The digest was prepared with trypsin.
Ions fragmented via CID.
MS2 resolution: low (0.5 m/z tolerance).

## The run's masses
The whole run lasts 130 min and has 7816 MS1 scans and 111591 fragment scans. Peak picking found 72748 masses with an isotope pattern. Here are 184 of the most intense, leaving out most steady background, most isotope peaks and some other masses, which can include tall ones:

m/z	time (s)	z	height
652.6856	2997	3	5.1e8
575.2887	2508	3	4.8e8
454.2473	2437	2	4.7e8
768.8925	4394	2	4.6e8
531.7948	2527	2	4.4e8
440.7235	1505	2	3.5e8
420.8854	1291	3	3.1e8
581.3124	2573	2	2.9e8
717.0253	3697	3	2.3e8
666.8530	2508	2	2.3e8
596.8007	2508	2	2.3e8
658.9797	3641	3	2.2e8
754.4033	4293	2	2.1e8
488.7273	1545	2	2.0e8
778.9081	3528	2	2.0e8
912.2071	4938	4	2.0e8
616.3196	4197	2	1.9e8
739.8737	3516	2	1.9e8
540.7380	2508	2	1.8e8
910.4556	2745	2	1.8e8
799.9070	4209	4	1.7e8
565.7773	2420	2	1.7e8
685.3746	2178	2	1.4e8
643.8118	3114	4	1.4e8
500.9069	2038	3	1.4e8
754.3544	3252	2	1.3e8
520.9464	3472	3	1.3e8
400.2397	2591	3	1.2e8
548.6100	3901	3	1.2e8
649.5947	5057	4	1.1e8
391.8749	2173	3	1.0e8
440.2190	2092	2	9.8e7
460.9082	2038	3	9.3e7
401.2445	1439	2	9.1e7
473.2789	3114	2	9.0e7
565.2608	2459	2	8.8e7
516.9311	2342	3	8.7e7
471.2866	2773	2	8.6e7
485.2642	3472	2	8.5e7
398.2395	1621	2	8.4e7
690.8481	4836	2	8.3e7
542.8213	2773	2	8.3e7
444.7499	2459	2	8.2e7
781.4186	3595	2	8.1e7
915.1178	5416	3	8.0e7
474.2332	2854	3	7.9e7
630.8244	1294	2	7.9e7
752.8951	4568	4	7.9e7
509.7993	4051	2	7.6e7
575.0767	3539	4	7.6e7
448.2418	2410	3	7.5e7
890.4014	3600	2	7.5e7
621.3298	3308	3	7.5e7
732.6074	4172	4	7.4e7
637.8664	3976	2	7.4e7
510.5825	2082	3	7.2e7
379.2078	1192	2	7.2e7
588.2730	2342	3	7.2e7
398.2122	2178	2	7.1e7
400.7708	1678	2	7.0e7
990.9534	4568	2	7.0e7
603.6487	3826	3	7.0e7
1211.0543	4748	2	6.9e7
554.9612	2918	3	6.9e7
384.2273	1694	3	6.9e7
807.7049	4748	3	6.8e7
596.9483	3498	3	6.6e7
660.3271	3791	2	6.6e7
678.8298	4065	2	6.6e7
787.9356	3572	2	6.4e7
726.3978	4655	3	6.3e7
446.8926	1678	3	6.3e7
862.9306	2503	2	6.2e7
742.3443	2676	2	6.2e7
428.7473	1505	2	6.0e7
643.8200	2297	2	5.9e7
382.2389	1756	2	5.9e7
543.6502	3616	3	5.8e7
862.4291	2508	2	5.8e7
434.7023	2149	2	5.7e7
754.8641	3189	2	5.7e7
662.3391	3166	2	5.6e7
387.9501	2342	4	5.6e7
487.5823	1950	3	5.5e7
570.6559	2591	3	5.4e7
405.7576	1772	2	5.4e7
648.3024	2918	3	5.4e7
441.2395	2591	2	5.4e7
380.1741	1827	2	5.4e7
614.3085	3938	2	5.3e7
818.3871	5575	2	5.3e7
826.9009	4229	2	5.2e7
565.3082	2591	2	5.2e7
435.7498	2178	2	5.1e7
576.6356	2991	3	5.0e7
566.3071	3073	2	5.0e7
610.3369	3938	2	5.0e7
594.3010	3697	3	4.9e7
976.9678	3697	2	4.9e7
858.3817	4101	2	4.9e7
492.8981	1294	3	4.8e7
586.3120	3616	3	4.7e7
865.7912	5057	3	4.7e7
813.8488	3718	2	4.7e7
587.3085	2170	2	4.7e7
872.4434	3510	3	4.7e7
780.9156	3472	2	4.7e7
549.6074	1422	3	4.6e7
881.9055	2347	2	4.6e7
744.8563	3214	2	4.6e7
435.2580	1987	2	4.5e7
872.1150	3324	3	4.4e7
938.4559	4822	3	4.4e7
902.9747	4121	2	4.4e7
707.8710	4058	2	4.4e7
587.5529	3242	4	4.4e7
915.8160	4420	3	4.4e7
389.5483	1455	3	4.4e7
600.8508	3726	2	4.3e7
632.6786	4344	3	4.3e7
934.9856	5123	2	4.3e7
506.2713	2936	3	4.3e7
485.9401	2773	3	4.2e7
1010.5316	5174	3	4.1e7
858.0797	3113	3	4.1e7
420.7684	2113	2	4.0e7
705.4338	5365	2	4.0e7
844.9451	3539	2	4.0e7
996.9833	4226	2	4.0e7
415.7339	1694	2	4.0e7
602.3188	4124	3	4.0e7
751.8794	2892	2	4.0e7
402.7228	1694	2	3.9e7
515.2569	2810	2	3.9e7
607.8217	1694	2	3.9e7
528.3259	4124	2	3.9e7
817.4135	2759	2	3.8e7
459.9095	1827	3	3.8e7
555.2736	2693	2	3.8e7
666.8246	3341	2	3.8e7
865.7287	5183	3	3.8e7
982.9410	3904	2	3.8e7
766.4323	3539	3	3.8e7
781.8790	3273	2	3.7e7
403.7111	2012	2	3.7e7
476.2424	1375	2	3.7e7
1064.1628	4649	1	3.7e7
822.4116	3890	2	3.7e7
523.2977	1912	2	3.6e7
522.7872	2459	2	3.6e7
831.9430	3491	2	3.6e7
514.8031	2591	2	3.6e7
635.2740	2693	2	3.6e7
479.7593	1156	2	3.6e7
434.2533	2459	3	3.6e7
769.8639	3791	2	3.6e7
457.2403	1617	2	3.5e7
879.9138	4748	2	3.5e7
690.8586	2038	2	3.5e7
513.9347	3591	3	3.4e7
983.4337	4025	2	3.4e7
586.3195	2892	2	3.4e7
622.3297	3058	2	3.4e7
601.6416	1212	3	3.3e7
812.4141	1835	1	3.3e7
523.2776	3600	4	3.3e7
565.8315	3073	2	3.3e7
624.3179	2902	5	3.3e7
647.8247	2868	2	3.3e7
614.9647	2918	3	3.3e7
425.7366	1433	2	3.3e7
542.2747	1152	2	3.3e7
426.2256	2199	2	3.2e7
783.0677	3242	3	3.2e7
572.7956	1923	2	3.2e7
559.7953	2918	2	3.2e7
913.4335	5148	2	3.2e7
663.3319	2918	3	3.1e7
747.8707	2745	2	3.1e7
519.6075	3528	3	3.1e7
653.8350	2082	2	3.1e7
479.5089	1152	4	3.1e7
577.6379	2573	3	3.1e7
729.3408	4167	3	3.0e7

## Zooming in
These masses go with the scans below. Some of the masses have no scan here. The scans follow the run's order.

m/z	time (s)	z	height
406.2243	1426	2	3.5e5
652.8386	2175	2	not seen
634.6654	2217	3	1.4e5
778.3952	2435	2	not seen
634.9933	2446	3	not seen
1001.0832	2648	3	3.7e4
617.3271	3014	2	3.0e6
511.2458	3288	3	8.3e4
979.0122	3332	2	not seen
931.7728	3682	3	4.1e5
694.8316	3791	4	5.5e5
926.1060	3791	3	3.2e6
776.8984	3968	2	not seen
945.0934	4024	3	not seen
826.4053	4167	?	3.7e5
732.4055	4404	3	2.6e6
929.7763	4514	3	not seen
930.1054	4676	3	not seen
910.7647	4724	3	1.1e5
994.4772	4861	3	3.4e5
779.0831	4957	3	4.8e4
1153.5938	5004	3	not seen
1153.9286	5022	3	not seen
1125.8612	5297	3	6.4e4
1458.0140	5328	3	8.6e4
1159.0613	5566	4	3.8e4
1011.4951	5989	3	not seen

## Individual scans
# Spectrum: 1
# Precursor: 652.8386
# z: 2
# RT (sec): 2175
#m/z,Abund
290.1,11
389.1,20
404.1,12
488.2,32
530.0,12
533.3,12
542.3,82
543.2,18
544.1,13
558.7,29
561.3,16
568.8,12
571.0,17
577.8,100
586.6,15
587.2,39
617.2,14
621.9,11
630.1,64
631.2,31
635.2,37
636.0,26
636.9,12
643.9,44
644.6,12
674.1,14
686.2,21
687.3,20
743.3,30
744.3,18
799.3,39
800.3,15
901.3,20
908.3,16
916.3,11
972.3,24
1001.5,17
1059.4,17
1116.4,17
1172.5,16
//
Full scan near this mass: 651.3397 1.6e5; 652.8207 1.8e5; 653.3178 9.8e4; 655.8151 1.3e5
Identified fragments: 389.1 -> y4+; 488.2 -> y5+; 587.2 -> y6+; 686.2 -> y7+; 799.3 -> y8+; 1001.5 -> y10+; 1116.4 -> y11+; 558.7 -> y11++; 916.3 -> b9+; 643.9 -> prec-H2O++; 800.3 -> y8+ M+1
Best candidate: TSDN[+0.9840]SIVVVAGNK [95%]

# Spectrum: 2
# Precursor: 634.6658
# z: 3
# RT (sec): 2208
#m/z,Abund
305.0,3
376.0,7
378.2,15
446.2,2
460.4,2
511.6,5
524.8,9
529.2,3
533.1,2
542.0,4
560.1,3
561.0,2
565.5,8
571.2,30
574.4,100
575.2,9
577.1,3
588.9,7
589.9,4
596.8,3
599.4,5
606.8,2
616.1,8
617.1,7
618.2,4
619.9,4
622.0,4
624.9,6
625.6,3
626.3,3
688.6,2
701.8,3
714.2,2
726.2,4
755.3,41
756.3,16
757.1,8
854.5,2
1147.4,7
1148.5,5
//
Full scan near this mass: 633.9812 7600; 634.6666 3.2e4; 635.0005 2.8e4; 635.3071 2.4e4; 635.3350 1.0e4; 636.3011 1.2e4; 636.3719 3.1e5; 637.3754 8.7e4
Identified fragments: 529.2 -> y5+; 755.3 -> y7+; 378.2 -> y7++; 854.5 -> y8+; 511.6 -> y10++; 588.9 -> y12++; 726.2 -> b7+; 524.8 -> b11++; 1147.4 -> b12+; 574.4 -> b12++; 565.5 -> b12-H2O++; 756.3 -> y7+ M+1; 1148.5 -> b12+ M+1
Best candidate: NSARPEAPGPAVPEPASVR [90%]

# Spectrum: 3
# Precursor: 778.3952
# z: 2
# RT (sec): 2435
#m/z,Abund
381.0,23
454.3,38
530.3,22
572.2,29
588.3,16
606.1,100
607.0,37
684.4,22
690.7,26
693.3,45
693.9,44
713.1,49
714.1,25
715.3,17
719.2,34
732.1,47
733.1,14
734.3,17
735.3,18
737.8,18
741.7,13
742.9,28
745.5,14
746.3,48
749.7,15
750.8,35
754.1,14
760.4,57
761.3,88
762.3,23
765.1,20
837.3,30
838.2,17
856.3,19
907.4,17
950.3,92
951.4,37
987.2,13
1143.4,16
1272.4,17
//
Identified fragments: 606.1 -> y6+; 719.2 -> y7+; 856.3 -> y8+; 1143.4 -> y11+; 572.2 -> y11++; 1272.4 -> y12+; 693.3 -> y13++; 742.9 -> y14++; 837.3 -> b8+; 950.3 -> b9+; 684.4 -> y13-H2O++; 607.0 -> y6+ M+1; 838.2 -> b8+ M+1; 951.4 -> b9+ M+1
Best candidate: AVLESAEHLPGSSMK [99%]

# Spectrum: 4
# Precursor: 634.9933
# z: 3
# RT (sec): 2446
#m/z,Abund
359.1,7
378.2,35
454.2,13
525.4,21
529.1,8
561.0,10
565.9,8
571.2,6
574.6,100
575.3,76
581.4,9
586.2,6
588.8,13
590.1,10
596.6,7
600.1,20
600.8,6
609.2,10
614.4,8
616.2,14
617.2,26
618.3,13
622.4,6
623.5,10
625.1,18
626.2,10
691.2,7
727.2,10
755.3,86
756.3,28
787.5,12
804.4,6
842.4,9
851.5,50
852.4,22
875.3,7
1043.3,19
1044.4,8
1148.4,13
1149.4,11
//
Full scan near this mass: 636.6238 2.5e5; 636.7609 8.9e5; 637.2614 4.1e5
Identified fragments: 529.1 -> y5+; 755.3 -> y7+; 378.2 -> y7++; 588.8 -> y12++; 596.6 -> y18+++; 727.2 -> b7+; 525.4 -> b11++; 1148.4 -> b12+; 574.6 -> b12++; 623.5 -> b13++; 454.2 -> y9-H2O++; 565.9 -> b12-H2O++; 614.4 -> b13-H2O++; 756.3 -> y7+ M+1; 1149.4 -> b12+ M+1
Best candidate: N[+0.9840]SARPEAPGPAVPEPASVR [30%]; alternatively NSAR[+0.9840]PEAPGPAVPEPASVR [5%]; alternatively another sequence or form [65%]

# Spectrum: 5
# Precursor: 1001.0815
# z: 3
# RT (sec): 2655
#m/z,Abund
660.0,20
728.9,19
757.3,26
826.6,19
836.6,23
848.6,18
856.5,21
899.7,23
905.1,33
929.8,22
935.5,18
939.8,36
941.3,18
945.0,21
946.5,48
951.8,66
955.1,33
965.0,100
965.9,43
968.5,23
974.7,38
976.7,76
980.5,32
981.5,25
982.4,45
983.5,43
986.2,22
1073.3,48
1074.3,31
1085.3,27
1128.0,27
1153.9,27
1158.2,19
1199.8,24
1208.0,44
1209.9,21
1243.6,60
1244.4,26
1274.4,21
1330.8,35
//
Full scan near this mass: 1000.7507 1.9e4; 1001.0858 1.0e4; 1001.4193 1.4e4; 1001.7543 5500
Identified fragments: 757.3 -> y6+; 986.2 -> y8+; 1073.3 -> y9+; 1330.8 -> y12+; 1128.0 -> y20++; 1208.0 -> y21++; 1243.6 -> y22++; 968.5 -> y8-H2O+; 728.9 -> b13-H2O++; 1074.3 -> y9+ M+1
Best candidate: LGNTEAC[+57.0215]SPC[+57.0215]HC[+57.0215]SPVGSLSTQC[+57.0215]DSYGR picked at isotope +1 [55%]; alternatively LGN[+0.9840]TEAC[+57.0215]SPC[+57.0215]HC[+57.0215]SPVGSLSTQC[+57.0215]DSYGR [30%]; alternatively another sequence or form [15%]

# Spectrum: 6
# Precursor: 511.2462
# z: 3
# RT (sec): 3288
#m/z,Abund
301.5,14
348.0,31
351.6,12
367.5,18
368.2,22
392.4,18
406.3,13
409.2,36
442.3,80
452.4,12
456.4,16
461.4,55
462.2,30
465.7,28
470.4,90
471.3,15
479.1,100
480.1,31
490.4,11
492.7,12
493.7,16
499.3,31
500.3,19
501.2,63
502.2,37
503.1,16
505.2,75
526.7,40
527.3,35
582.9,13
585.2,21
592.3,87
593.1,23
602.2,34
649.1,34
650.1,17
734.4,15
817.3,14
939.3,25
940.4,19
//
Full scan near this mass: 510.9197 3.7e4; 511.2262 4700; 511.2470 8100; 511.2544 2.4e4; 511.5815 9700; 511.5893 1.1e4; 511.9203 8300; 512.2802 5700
Identified fragments: 348.0 -> y3+; 479.1 -> y4+; 592.3 -> y5+; 501.2 -> b4+; 406.3 -> b6++; 527.3 -> b8++; 505.2 -> prec-H2O+++; 480.1 -> y4+ M+1; 593.1 -> y5+ M+1
Best candidate: SYHIFYQ[+0.9840]IMSNK [35%]; alternatively another sequence or form [65%]

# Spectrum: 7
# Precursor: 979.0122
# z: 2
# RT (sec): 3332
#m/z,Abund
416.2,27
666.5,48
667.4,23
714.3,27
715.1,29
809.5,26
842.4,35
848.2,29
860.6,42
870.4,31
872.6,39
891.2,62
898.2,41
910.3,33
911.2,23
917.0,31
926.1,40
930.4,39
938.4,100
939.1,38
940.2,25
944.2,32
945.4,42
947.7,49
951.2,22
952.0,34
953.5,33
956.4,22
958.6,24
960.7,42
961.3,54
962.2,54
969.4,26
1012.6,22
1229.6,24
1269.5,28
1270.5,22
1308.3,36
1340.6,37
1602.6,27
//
Identified fragments: 416.2 -> y4+; 714.3 -> y7+; 842.4 -> y8+; 1012.6 -> y10+; 1269.5 -> y12+; 1340.6 -> y13+; 944.2 -> b9+; 969.4 -> prec-H2O++; 1270.5 -> y12+ M+1
Best candidate: VTGTQEAQEGLQGQLGALR picked at isotope +1 [30%]; alternatively another sequence or form [70%]

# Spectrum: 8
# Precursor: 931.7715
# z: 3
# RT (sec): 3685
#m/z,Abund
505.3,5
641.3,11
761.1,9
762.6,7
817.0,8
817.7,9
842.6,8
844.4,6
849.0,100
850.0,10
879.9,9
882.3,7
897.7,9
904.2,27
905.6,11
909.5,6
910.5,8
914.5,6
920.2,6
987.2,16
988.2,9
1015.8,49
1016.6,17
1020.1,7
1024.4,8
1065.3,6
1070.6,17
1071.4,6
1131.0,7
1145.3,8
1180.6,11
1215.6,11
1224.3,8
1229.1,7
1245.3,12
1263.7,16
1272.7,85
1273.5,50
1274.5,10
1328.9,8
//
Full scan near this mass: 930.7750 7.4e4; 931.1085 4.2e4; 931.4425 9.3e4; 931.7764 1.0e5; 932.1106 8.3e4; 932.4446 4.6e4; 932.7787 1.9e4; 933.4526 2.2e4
Identified fragments: 641.3 -> y5+; 909.5 -> y8+; 1024.4 -> y9+; 1020.1 -> y18++; 1070.6 -> y19++; 1224.3 -> y22++; 1272.7 -> y23++; 849.0 -> y23+++; 1145.3 -> b21++; 1180.6 -> y11+ or y21++; 1263.7 -> y23-H2O++ or y12-H2O+
Best candidate: M[+15.9949]TPSGYTLDQC[+57.0215]IQTGVDNPGHPFIK picked at isotope +1 [80%]; alternatively another sequence or form [20%]

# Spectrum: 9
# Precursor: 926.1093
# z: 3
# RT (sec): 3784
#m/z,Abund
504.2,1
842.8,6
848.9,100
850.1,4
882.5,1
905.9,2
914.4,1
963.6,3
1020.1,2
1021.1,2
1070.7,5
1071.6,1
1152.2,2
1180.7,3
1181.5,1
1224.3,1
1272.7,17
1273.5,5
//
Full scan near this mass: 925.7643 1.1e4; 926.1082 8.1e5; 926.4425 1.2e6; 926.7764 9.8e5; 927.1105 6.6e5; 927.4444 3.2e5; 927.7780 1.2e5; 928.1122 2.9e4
Identified fragments: 963.6 -> y17++; 1070.7 -> y19++; 1272.7 -> y23++; 848.9 -> y23+++; 842.8 -> y23-H2O+++
Best candidate: MTPSGYTLDQC[+57.0215]IQTGVDNPGHPFIK [90%]

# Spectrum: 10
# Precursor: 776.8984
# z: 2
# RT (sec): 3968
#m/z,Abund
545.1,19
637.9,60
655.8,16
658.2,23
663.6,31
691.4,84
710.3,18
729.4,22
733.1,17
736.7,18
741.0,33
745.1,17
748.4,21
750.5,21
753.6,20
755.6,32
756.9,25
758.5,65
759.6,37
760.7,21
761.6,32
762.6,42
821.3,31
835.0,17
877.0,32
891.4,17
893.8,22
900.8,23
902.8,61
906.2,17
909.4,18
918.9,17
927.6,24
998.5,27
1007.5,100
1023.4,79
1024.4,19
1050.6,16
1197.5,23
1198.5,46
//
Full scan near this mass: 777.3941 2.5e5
Identified fragments: 545.1 -> y4+; 658.2 -> y5+; 821.3 -> y6+; 1023.4 -> y8+; 655.8 -> y11++; 891.4 -> y7-NH3+; 1024.4 -> y8+ M+1
Best candidate: ELSSLN[+0.9840]SYLEQLR [25%]; alternatively another sequence or form [75%]

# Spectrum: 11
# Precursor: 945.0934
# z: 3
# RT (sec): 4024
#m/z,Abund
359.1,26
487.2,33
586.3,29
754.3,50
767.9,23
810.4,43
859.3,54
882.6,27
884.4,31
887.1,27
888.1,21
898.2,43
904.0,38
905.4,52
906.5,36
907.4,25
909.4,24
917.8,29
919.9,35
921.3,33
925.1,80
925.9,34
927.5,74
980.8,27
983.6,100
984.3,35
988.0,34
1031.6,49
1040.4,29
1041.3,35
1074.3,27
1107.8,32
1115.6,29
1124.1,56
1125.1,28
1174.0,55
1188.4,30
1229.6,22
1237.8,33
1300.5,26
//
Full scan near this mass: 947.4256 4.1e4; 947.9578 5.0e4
Identified fragments: 359.1 -> y3+; 487.2 -> y4+; 586.3 -> y5+; 859.3 -> y8+; 754.3 -> b6+; 1300.5 -> b11+; 988.0 -> b17++; 1031.6 -> b18++; 1174.0 -> b21++; 1237.8 -> b22++; 1115.6 -> b20-H2O++; 1040.4 -> y19++ or b9-H2O+
Best candidate: QYYDAIC[+57.0215]SGEIC[+57.0215]NTEGISSVVQPDK [60%]; alternatively QYYDALC[+57.0215]SGEIC[+57.0215]NTEGISSVVQPDK [30%]

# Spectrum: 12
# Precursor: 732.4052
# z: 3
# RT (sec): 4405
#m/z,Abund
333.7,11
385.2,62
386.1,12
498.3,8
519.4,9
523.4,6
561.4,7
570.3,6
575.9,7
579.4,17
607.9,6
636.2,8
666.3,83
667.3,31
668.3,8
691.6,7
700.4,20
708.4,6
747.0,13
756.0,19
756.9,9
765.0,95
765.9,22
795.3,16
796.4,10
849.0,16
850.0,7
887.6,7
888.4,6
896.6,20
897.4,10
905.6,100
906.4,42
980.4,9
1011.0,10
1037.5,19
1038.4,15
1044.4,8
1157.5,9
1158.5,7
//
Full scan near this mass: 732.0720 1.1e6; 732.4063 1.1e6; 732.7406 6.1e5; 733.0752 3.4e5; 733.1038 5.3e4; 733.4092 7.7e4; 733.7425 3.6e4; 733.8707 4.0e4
Identified fragments: 385.2 -> y3+; 498.3 -> y4+; 666.3 -> y6+; 333.7 -> y6++; 795.3 -> y7+; 980.4 -> y9+; 1037.5 -> y10+; 519.4 -> y10++; 575.9 -> y11++; 1044.4 -> b9+; 1157.5 -> b10+; 579.4 -> b10++; 607.9 -> b11++; 636.2 -> b12++; 700.4 -> b13++; 765.0 -> b14++; 849.0 -> b16++; 905.6 -> b17++; 1011.0 -> b19++; 570.3 -> b10-H2O++; 756.0 -> b14-H2O++; 896.6 -> b17-H2O++; 386.1 -> y3+ M+1; 667.3 -> y6+ M+1; 1038.4 -> y10+ M+1; 1158.5 -> b10+ M+1
Best candidate: VFHLPTTTFIGGQEPALPLR picked at isotope +1 [90%]

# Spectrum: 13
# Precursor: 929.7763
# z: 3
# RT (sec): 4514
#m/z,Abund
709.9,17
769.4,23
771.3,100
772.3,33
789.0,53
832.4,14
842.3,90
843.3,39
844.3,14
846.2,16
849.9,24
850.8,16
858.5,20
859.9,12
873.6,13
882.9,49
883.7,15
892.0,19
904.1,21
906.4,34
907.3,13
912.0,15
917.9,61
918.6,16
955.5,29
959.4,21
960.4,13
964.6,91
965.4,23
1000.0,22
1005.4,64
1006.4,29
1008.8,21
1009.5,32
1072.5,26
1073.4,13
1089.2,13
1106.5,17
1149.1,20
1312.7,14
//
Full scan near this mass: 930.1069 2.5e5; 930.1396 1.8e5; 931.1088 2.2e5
Identified fragments: 771.3 -> y7+; 842.3 -> y8+; 1005.4 -> y9+; 1106.5 -> y10+; 849.9 -> y16++; 846.2 -> b8+; 1089.2 -> b10+; 769.4 -> b14++; 892.0 -> b17++; 1008.8 -> b19++; 709.9 -> b13-H2O++; 789.0 -> b15-H2O++; 832.4 -> b16-H2O++; 882.9 -> b17-H2O++; 964.6 -> b18-H2O++; 1000.0 -> b19-H2O++; 772.3 -> y7+ M+1; 843.3 -> y8+ M+1; 1006.4 -> y9+ M+1
Best candidate: VDGDVC[+57.0215]SLNEFSITGSTYAPEGEVLK [90%]

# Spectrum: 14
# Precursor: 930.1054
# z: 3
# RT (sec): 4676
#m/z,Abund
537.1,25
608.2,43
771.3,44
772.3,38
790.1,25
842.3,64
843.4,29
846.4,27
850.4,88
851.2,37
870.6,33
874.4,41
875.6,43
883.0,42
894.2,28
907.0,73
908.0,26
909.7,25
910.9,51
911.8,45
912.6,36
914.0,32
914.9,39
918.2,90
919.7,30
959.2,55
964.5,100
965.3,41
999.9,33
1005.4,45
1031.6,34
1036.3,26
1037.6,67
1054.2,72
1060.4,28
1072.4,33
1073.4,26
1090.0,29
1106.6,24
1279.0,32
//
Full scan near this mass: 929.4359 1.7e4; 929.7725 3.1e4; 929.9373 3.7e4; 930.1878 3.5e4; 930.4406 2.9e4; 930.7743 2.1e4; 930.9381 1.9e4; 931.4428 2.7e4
Identified fragments: 771.3 -> y7+; 842.3 -> y8+; 1005.4 -> y9+; 1106.6 -> y10+; 850.4 -> y16++; 914.9 -> y17++; 846.4 -> b8+; 883.0 -> b17-H2O++; 964.5 -> b18-H2O++; 843.4 -> y8+ M+1
Best candidate: VDGDVC[+57.0215]SLNEFSITGSTYAPEGEVLK picked at isotope +1 [75%]; alternatively another sequence or form [25%]

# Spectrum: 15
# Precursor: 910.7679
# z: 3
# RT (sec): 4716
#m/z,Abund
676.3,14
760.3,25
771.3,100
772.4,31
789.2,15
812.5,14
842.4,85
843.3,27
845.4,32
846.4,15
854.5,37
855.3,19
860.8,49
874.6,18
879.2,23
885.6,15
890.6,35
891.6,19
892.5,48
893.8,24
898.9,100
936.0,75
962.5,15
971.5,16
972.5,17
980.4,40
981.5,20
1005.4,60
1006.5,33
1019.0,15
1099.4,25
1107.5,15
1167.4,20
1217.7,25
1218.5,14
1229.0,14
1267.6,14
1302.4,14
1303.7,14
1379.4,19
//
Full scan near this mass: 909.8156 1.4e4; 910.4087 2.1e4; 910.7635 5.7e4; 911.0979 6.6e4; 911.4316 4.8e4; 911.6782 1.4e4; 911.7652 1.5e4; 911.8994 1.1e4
Compared with scan 13, the neutral mass is about 57.03 Da lighter. Shared peaks include that scan's y7+, y8+ and y9+. Moved by the same mass, divided by the ion's charge: that scan's b8+ to 789.2, b19++ to 980.4.
Identified fragments: 771.3 -> y7+; 842.4 -> y8+; 1005.4 -> y9+; 789.2 -> b8+; 1379.4 -> b13+; 980.4 -> b19++; 962.5 -> y18-H2O++; 1019.0 -> y19-H2O++; 760.3 -> b15-H2O++; 854.5 -> b17-H2O++; 936.0 -> b18-H2O++; 676.3 -> y13++ or b7+; 971.5 -> y18++ or b19-H2O++; 772.4 -> y7+ M+1; 843.3 -> y8+ M+1; 1006.5 -> y9+ M+1
Best candidate: VDGDVCSLNEFSITGSTYAPEGEVLK [60%]; alternatively another sequence or form [40%]

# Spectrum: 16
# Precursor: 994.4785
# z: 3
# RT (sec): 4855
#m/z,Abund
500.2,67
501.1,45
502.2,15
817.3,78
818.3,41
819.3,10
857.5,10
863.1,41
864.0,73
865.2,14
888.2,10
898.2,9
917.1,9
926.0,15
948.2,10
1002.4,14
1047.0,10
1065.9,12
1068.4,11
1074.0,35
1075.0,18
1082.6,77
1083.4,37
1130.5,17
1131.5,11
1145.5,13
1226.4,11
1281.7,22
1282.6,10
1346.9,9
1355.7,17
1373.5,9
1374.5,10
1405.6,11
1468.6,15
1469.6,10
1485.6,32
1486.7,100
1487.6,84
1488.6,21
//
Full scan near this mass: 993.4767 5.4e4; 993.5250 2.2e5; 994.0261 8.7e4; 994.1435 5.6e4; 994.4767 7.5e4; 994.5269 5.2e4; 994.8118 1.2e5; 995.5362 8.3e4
Identified fragments: 817.3 -> y7+; 888.2 -> y8+; 1002.4 -> y9+; 1130.5 -> y10+; 1068.4 -> b9+; 926.0 -> b15++; 1047.0 -> b17++; 1082.6 -> b18++; 1281.7 -> b22++; 818.3 -> y7+ M+1; 1131.5 -> y10+ M+1
Best candidate: VDHFVQWGVDNYNYLQNAPPGFFPR picked at isotope +1 [85%]; alternatively another sequence or form [15%]

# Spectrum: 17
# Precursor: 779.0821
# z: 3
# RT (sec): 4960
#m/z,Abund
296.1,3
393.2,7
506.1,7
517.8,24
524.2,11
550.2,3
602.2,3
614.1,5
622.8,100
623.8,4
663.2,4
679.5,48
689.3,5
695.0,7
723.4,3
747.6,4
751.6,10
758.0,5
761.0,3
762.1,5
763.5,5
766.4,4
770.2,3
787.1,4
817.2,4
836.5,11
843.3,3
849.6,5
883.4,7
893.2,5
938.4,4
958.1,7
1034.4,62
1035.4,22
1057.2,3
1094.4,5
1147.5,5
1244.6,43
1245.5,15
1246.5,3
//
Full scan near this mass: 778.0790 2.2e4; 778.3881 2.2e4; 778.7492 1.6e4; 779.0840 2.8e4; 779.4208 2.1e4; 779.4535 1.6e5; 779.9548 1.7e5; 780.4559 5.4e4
Identified fragments: -
Best candidate: unidentified

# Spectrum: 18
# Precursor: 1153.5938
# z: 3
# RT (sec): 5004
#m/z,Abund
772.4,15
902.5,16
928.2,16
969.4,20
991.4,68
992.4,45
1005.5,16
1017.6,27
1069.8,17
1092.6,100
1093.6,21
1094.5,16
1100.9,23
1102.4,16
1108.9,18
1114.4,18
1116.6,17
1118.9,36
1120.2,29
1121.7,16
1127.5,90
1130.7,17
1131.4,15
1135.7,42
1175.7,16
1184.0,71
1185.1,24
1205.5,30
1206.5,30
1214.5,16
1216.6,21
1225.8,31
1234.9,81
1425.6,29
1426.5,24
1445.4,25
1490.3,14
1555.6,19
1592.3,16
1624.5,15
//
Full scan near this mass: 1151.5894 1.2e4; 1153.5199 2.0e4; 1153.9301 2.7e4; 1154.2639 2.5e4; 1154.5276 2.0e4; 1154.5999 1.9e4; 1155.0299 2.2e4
Identified fragments: 991.4 -> y8+; 1092.6 -> y9+; 1205.5 -> y10+; 1425.6 -> y12+; 1216.6 -> y21++; 902.5 -> b16++; 1017.6 -> b18++; 1127.5 -> b20++; 1184.0 -> b21++; 1234.9 -> b22++; 1445.4 -> b26++; 1592.3 -> b28++; 992.4 -> y8+ M+1; 1093.6 -> y9+ M+1; 1426.5 -> y12+ M+1
Best candidate: INSQRPFNAEPPPELLTEGYITPNPIFFTR [90%]

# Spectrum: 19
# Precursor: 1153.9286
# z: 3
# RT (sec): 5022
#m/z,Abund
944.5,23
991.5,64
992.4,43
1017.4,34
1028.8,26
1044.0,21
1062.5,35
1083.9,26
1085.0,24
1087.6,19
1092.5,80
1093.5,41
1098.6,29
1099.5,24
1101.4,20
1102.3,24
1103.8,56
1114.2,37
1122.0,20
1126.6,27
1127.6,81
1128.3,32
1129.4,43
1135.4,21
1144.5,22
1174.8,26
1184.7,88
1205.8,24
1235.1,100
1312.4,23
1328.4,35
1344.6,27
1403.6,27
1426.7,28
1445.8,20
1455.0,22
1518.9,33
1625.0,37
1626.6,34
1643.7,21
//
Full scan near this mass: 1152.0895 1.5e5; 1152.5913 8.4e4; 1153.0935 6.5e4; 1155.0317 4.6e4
Identified fragments: 991.5 -> y8+; 1092.5 -> y9+; 1205.8 -> y10+; 1128.3 -> b20++; 1184.7 -> b21++; 1235.1 -> b22++; 1445.8 -> b26++; 1643.7 -> b29++; 944.5 -> b17-H2O++; 992.4 -> y8+ M+1; 1093.5 -> y9+ M+1
Best candidate: IN[+0.9840]SQRPFNAEPPPELLTEGYITPNPIFFTR [15%]; alternatively INSQRPFN[+0.9840]AEPPPELLTEGYITPNPIFFTR [10%]; alternatively INSQ[+0.9840]RPFNAEPPPELLTEGYITPNPIFFTR [5%]; alternatively another sequence or form [70%]

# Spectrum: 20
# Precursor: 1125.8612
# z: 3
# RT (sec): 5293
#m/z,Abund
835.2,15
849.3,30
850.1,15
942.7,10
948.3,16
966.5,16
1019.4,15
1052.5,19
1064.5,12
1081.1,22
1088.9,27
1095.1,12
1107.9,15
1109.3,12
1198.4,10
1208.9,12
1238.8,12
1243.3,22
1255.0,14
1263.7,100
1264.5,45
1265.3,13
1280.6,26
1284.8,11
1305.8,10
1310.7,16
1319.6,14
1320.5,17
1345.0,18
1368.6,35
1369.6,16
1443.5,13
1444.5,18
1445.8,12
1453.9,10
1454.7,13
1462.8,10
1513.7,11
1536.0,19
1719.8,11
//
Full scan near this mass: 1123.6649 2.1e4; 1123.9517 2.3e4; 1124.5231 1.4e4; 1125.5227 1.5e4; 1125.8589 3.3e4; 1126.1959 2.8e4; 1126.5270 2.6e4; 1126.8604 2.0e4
Identified fragments: 948.3 -> y8+; 1280.6 -> y11+; 1443.5 -> y12+; 1263.7 -> y21++; 1320.5 -> y22++; 1368.6 -> y23++; 849.3 -> b8+; 966.5 -> b17++; 1345.0 -> b23++; 1536.0 -> b26++; 850.1 -> b8+ M+1
Best candidate: KPQ[+0.9840]NGIPLPPQIFNEEQYC[+57.0215]GDFDSFFSAK picked at isotope +1 [85%]; alternatively another sequence or form [15%]

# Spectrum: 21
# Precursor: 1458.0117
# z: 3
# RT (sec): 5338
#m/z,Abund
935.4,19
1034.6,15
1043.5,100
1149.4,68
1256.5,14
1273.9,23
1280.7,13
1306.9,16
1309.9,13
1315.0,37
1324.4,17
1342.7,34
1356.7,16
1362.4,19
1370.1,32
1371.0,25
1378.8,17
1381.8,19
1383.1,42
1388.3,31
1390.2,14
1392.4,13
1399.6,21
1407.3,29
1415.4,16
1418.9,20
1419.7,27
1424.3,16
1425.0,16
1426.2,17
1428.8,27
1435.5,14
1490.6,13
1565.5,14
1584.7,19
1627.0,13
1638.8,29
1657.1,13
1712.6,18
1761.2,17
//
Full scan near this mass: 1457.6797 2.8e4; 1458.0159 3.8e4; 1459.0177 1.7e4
Identified fragments: 1043.5 -> y17++; 1149.4 -> y19++; 1435.5 -> y24++; 1565.5 -> y26++; 1638.8 -> y27++; 1657.1 -> b28++; 1256.5 -> y21++ or b21++
Best candidate: LNEIDFYEAFMEEPMTIPDKPN[+0.9840]SEEEIVSFVEEHRR picked at isotope +1 [80%]; alternatively another sequence or form [20%]

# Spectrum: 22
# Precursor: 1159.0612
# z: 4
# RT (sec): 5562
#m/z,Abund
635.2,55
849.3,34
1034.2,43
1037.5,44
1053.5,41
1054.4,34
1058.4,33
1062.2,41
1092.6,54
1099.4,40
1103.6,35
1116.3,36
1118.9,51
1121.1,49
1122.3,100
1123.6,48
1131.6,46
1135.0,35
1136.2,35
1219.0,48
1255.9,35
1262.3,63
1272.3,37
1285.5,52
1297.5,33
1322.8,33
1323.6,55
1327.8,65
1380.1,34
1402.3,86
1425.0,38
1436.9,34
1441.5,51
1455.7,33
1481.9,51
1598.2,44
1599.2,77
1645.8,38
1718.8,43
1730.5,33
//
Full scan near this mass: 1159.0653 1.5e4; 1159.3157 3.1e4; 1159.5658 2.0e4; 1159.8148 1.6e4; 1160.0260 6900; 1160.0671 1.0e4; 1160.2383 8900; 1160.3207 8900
Identified fragments: 635.2 -> y5+; 849.3 -> y7+; 1034.2 -> y9+; 1099.4 -> y20++; 1436.9 -> y26++; 1122.3 -> b9+; 1219.0 -> b20++; 1323.6 -> b22++; 1598.2 -> b27++; 1718.8 -> b30++
Best candidate: IYKNPVYEDFNFTEAPMFTQPLVNTYAIAGYNATLNC[+57.0215]SVR picked at isotope +1 [50%]; alternatively IYKN[+0.9840]PVYEDFNFTEAPMFTQPLVNTYAIAGYNATLNC[+57.0215]SVR [10%]; alternatively IYKNPVYEDFNFTEAPMFTQPLVN[+0.9840]TYAIAGYNATLNC[+57.0215]SVR [10%]; alternatively IYKNPVYEDFN[+0.9840]FTEAPMFTQPLVNTYAIAGYNATLNC[+57.0215]SVR [5%]; alternatively another sequence or form [25%]

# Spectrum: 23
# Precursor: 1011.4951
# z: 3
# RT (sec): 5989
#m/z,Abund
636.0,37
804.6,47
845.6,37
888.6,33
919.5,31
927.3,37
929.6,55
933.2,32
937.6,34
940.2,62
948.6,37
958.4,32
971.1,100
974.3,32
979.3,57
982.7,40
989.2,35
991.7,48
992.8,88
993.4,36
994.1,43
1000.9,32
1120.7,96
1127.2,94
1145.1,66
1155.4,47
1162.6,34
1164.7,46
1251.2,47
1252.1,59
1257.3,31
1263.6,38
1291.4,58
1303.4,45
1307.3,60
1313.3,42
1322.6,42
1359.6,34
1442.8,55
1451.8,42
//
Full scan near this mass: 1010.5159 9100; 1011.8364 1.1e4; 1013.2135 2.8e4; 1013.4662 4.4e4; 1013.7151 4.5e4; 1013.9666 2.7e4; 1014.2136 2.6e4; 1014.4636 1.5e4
Identified fragments: -
Best candidate: unassigned

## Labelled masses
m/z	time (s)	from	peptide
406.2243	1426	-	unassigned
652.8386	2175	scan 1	TSDN[+0.9840]SIVVVAGNK
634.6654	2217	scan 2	NSARPEAPGPAVPEPASVR
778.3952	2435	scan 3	AVLESAEHLPGSSMK
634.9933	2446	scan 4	N[+0.9840]SARPEAPGPAVPEPASVR (only a guess)
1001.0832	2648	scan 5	LGNTEAC[+57.0215]SPC[+57.0215]HC[+57.0215]SPVGSLSTQC[+57.0215]DSYGR picked at isotope +1 (uncertain)
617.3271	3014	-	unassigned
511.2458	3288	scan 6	SYHIFYQ[+0.9840]IMSNK (only a guess)
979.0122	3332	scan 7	VTGTQEAQEGLQGQLGALR picked at isotope +1 (only a guess)
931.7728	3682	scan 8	M[+15.9949]TPSGYTLDQC[+57.0215]IQTGVDNPGHPFIK picked at isotope +1 (uncertain)
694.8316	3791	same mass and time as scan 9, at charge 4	MTPSGYTLDQC[+57.0215]IQTGVDNPGHPFIK
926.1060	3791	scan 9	MTPSGYTLDQC[+57.0215]IQTGVDNPGHPFIK
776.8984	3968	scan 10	ELSSLN[+0.9840]SYLEQLR (only a guess)
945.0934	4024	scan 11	QYYDAIC[+57.0215]SGEIC[+57.0215]NTEGISSVVQPDK (I or L uncertain)
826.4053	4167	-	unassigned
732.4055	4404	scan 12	VFHLPTTTFIGGQEPALPLR picked at isotope +1
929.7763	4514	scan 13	VDGDVC[+57.0215]SLNEFSITGSTYAPEGEVLK
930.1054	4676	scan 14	VDGDVC[+57.0215]SLNEFSITGSTYAPEGEVLK picked at isotope +1 (uncertain)
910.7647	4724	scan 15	VDGDVCSLNEFSITGSTYAPEGEVLK (uncertain)
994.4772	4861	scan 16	VDHFVQWGVDNYNYLQNAPPGFFPR picked at isotope +1
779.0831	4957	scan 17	unassigned
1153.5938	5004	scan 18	INSQRPFNAEPPPELLTEGYITPNPIFFTR
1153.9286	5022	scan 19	IN[+0.9840]SQRPFNAEPPPELLTEGYITPNPIFFTR (only a guess)
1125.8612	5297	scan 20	KPQ[+0.9840]NGIPLPPQIFNEEQYC[+57.0215]GDFDSFFSAK picked at isotope +1
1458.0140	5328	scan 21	LNEIDFYEAFMEEPMTIPDKPN[+0.9840]SEEEIVSFVEEHRR picked at isotope +1 (uncertain)
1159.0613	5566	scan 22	IYKNPVYEDFNFTEAPMFTQPLVNTYAIAGYNATLNC[+57.0215]SVR picked at isotope +1 (uncertain)
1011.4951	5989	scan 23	unassigned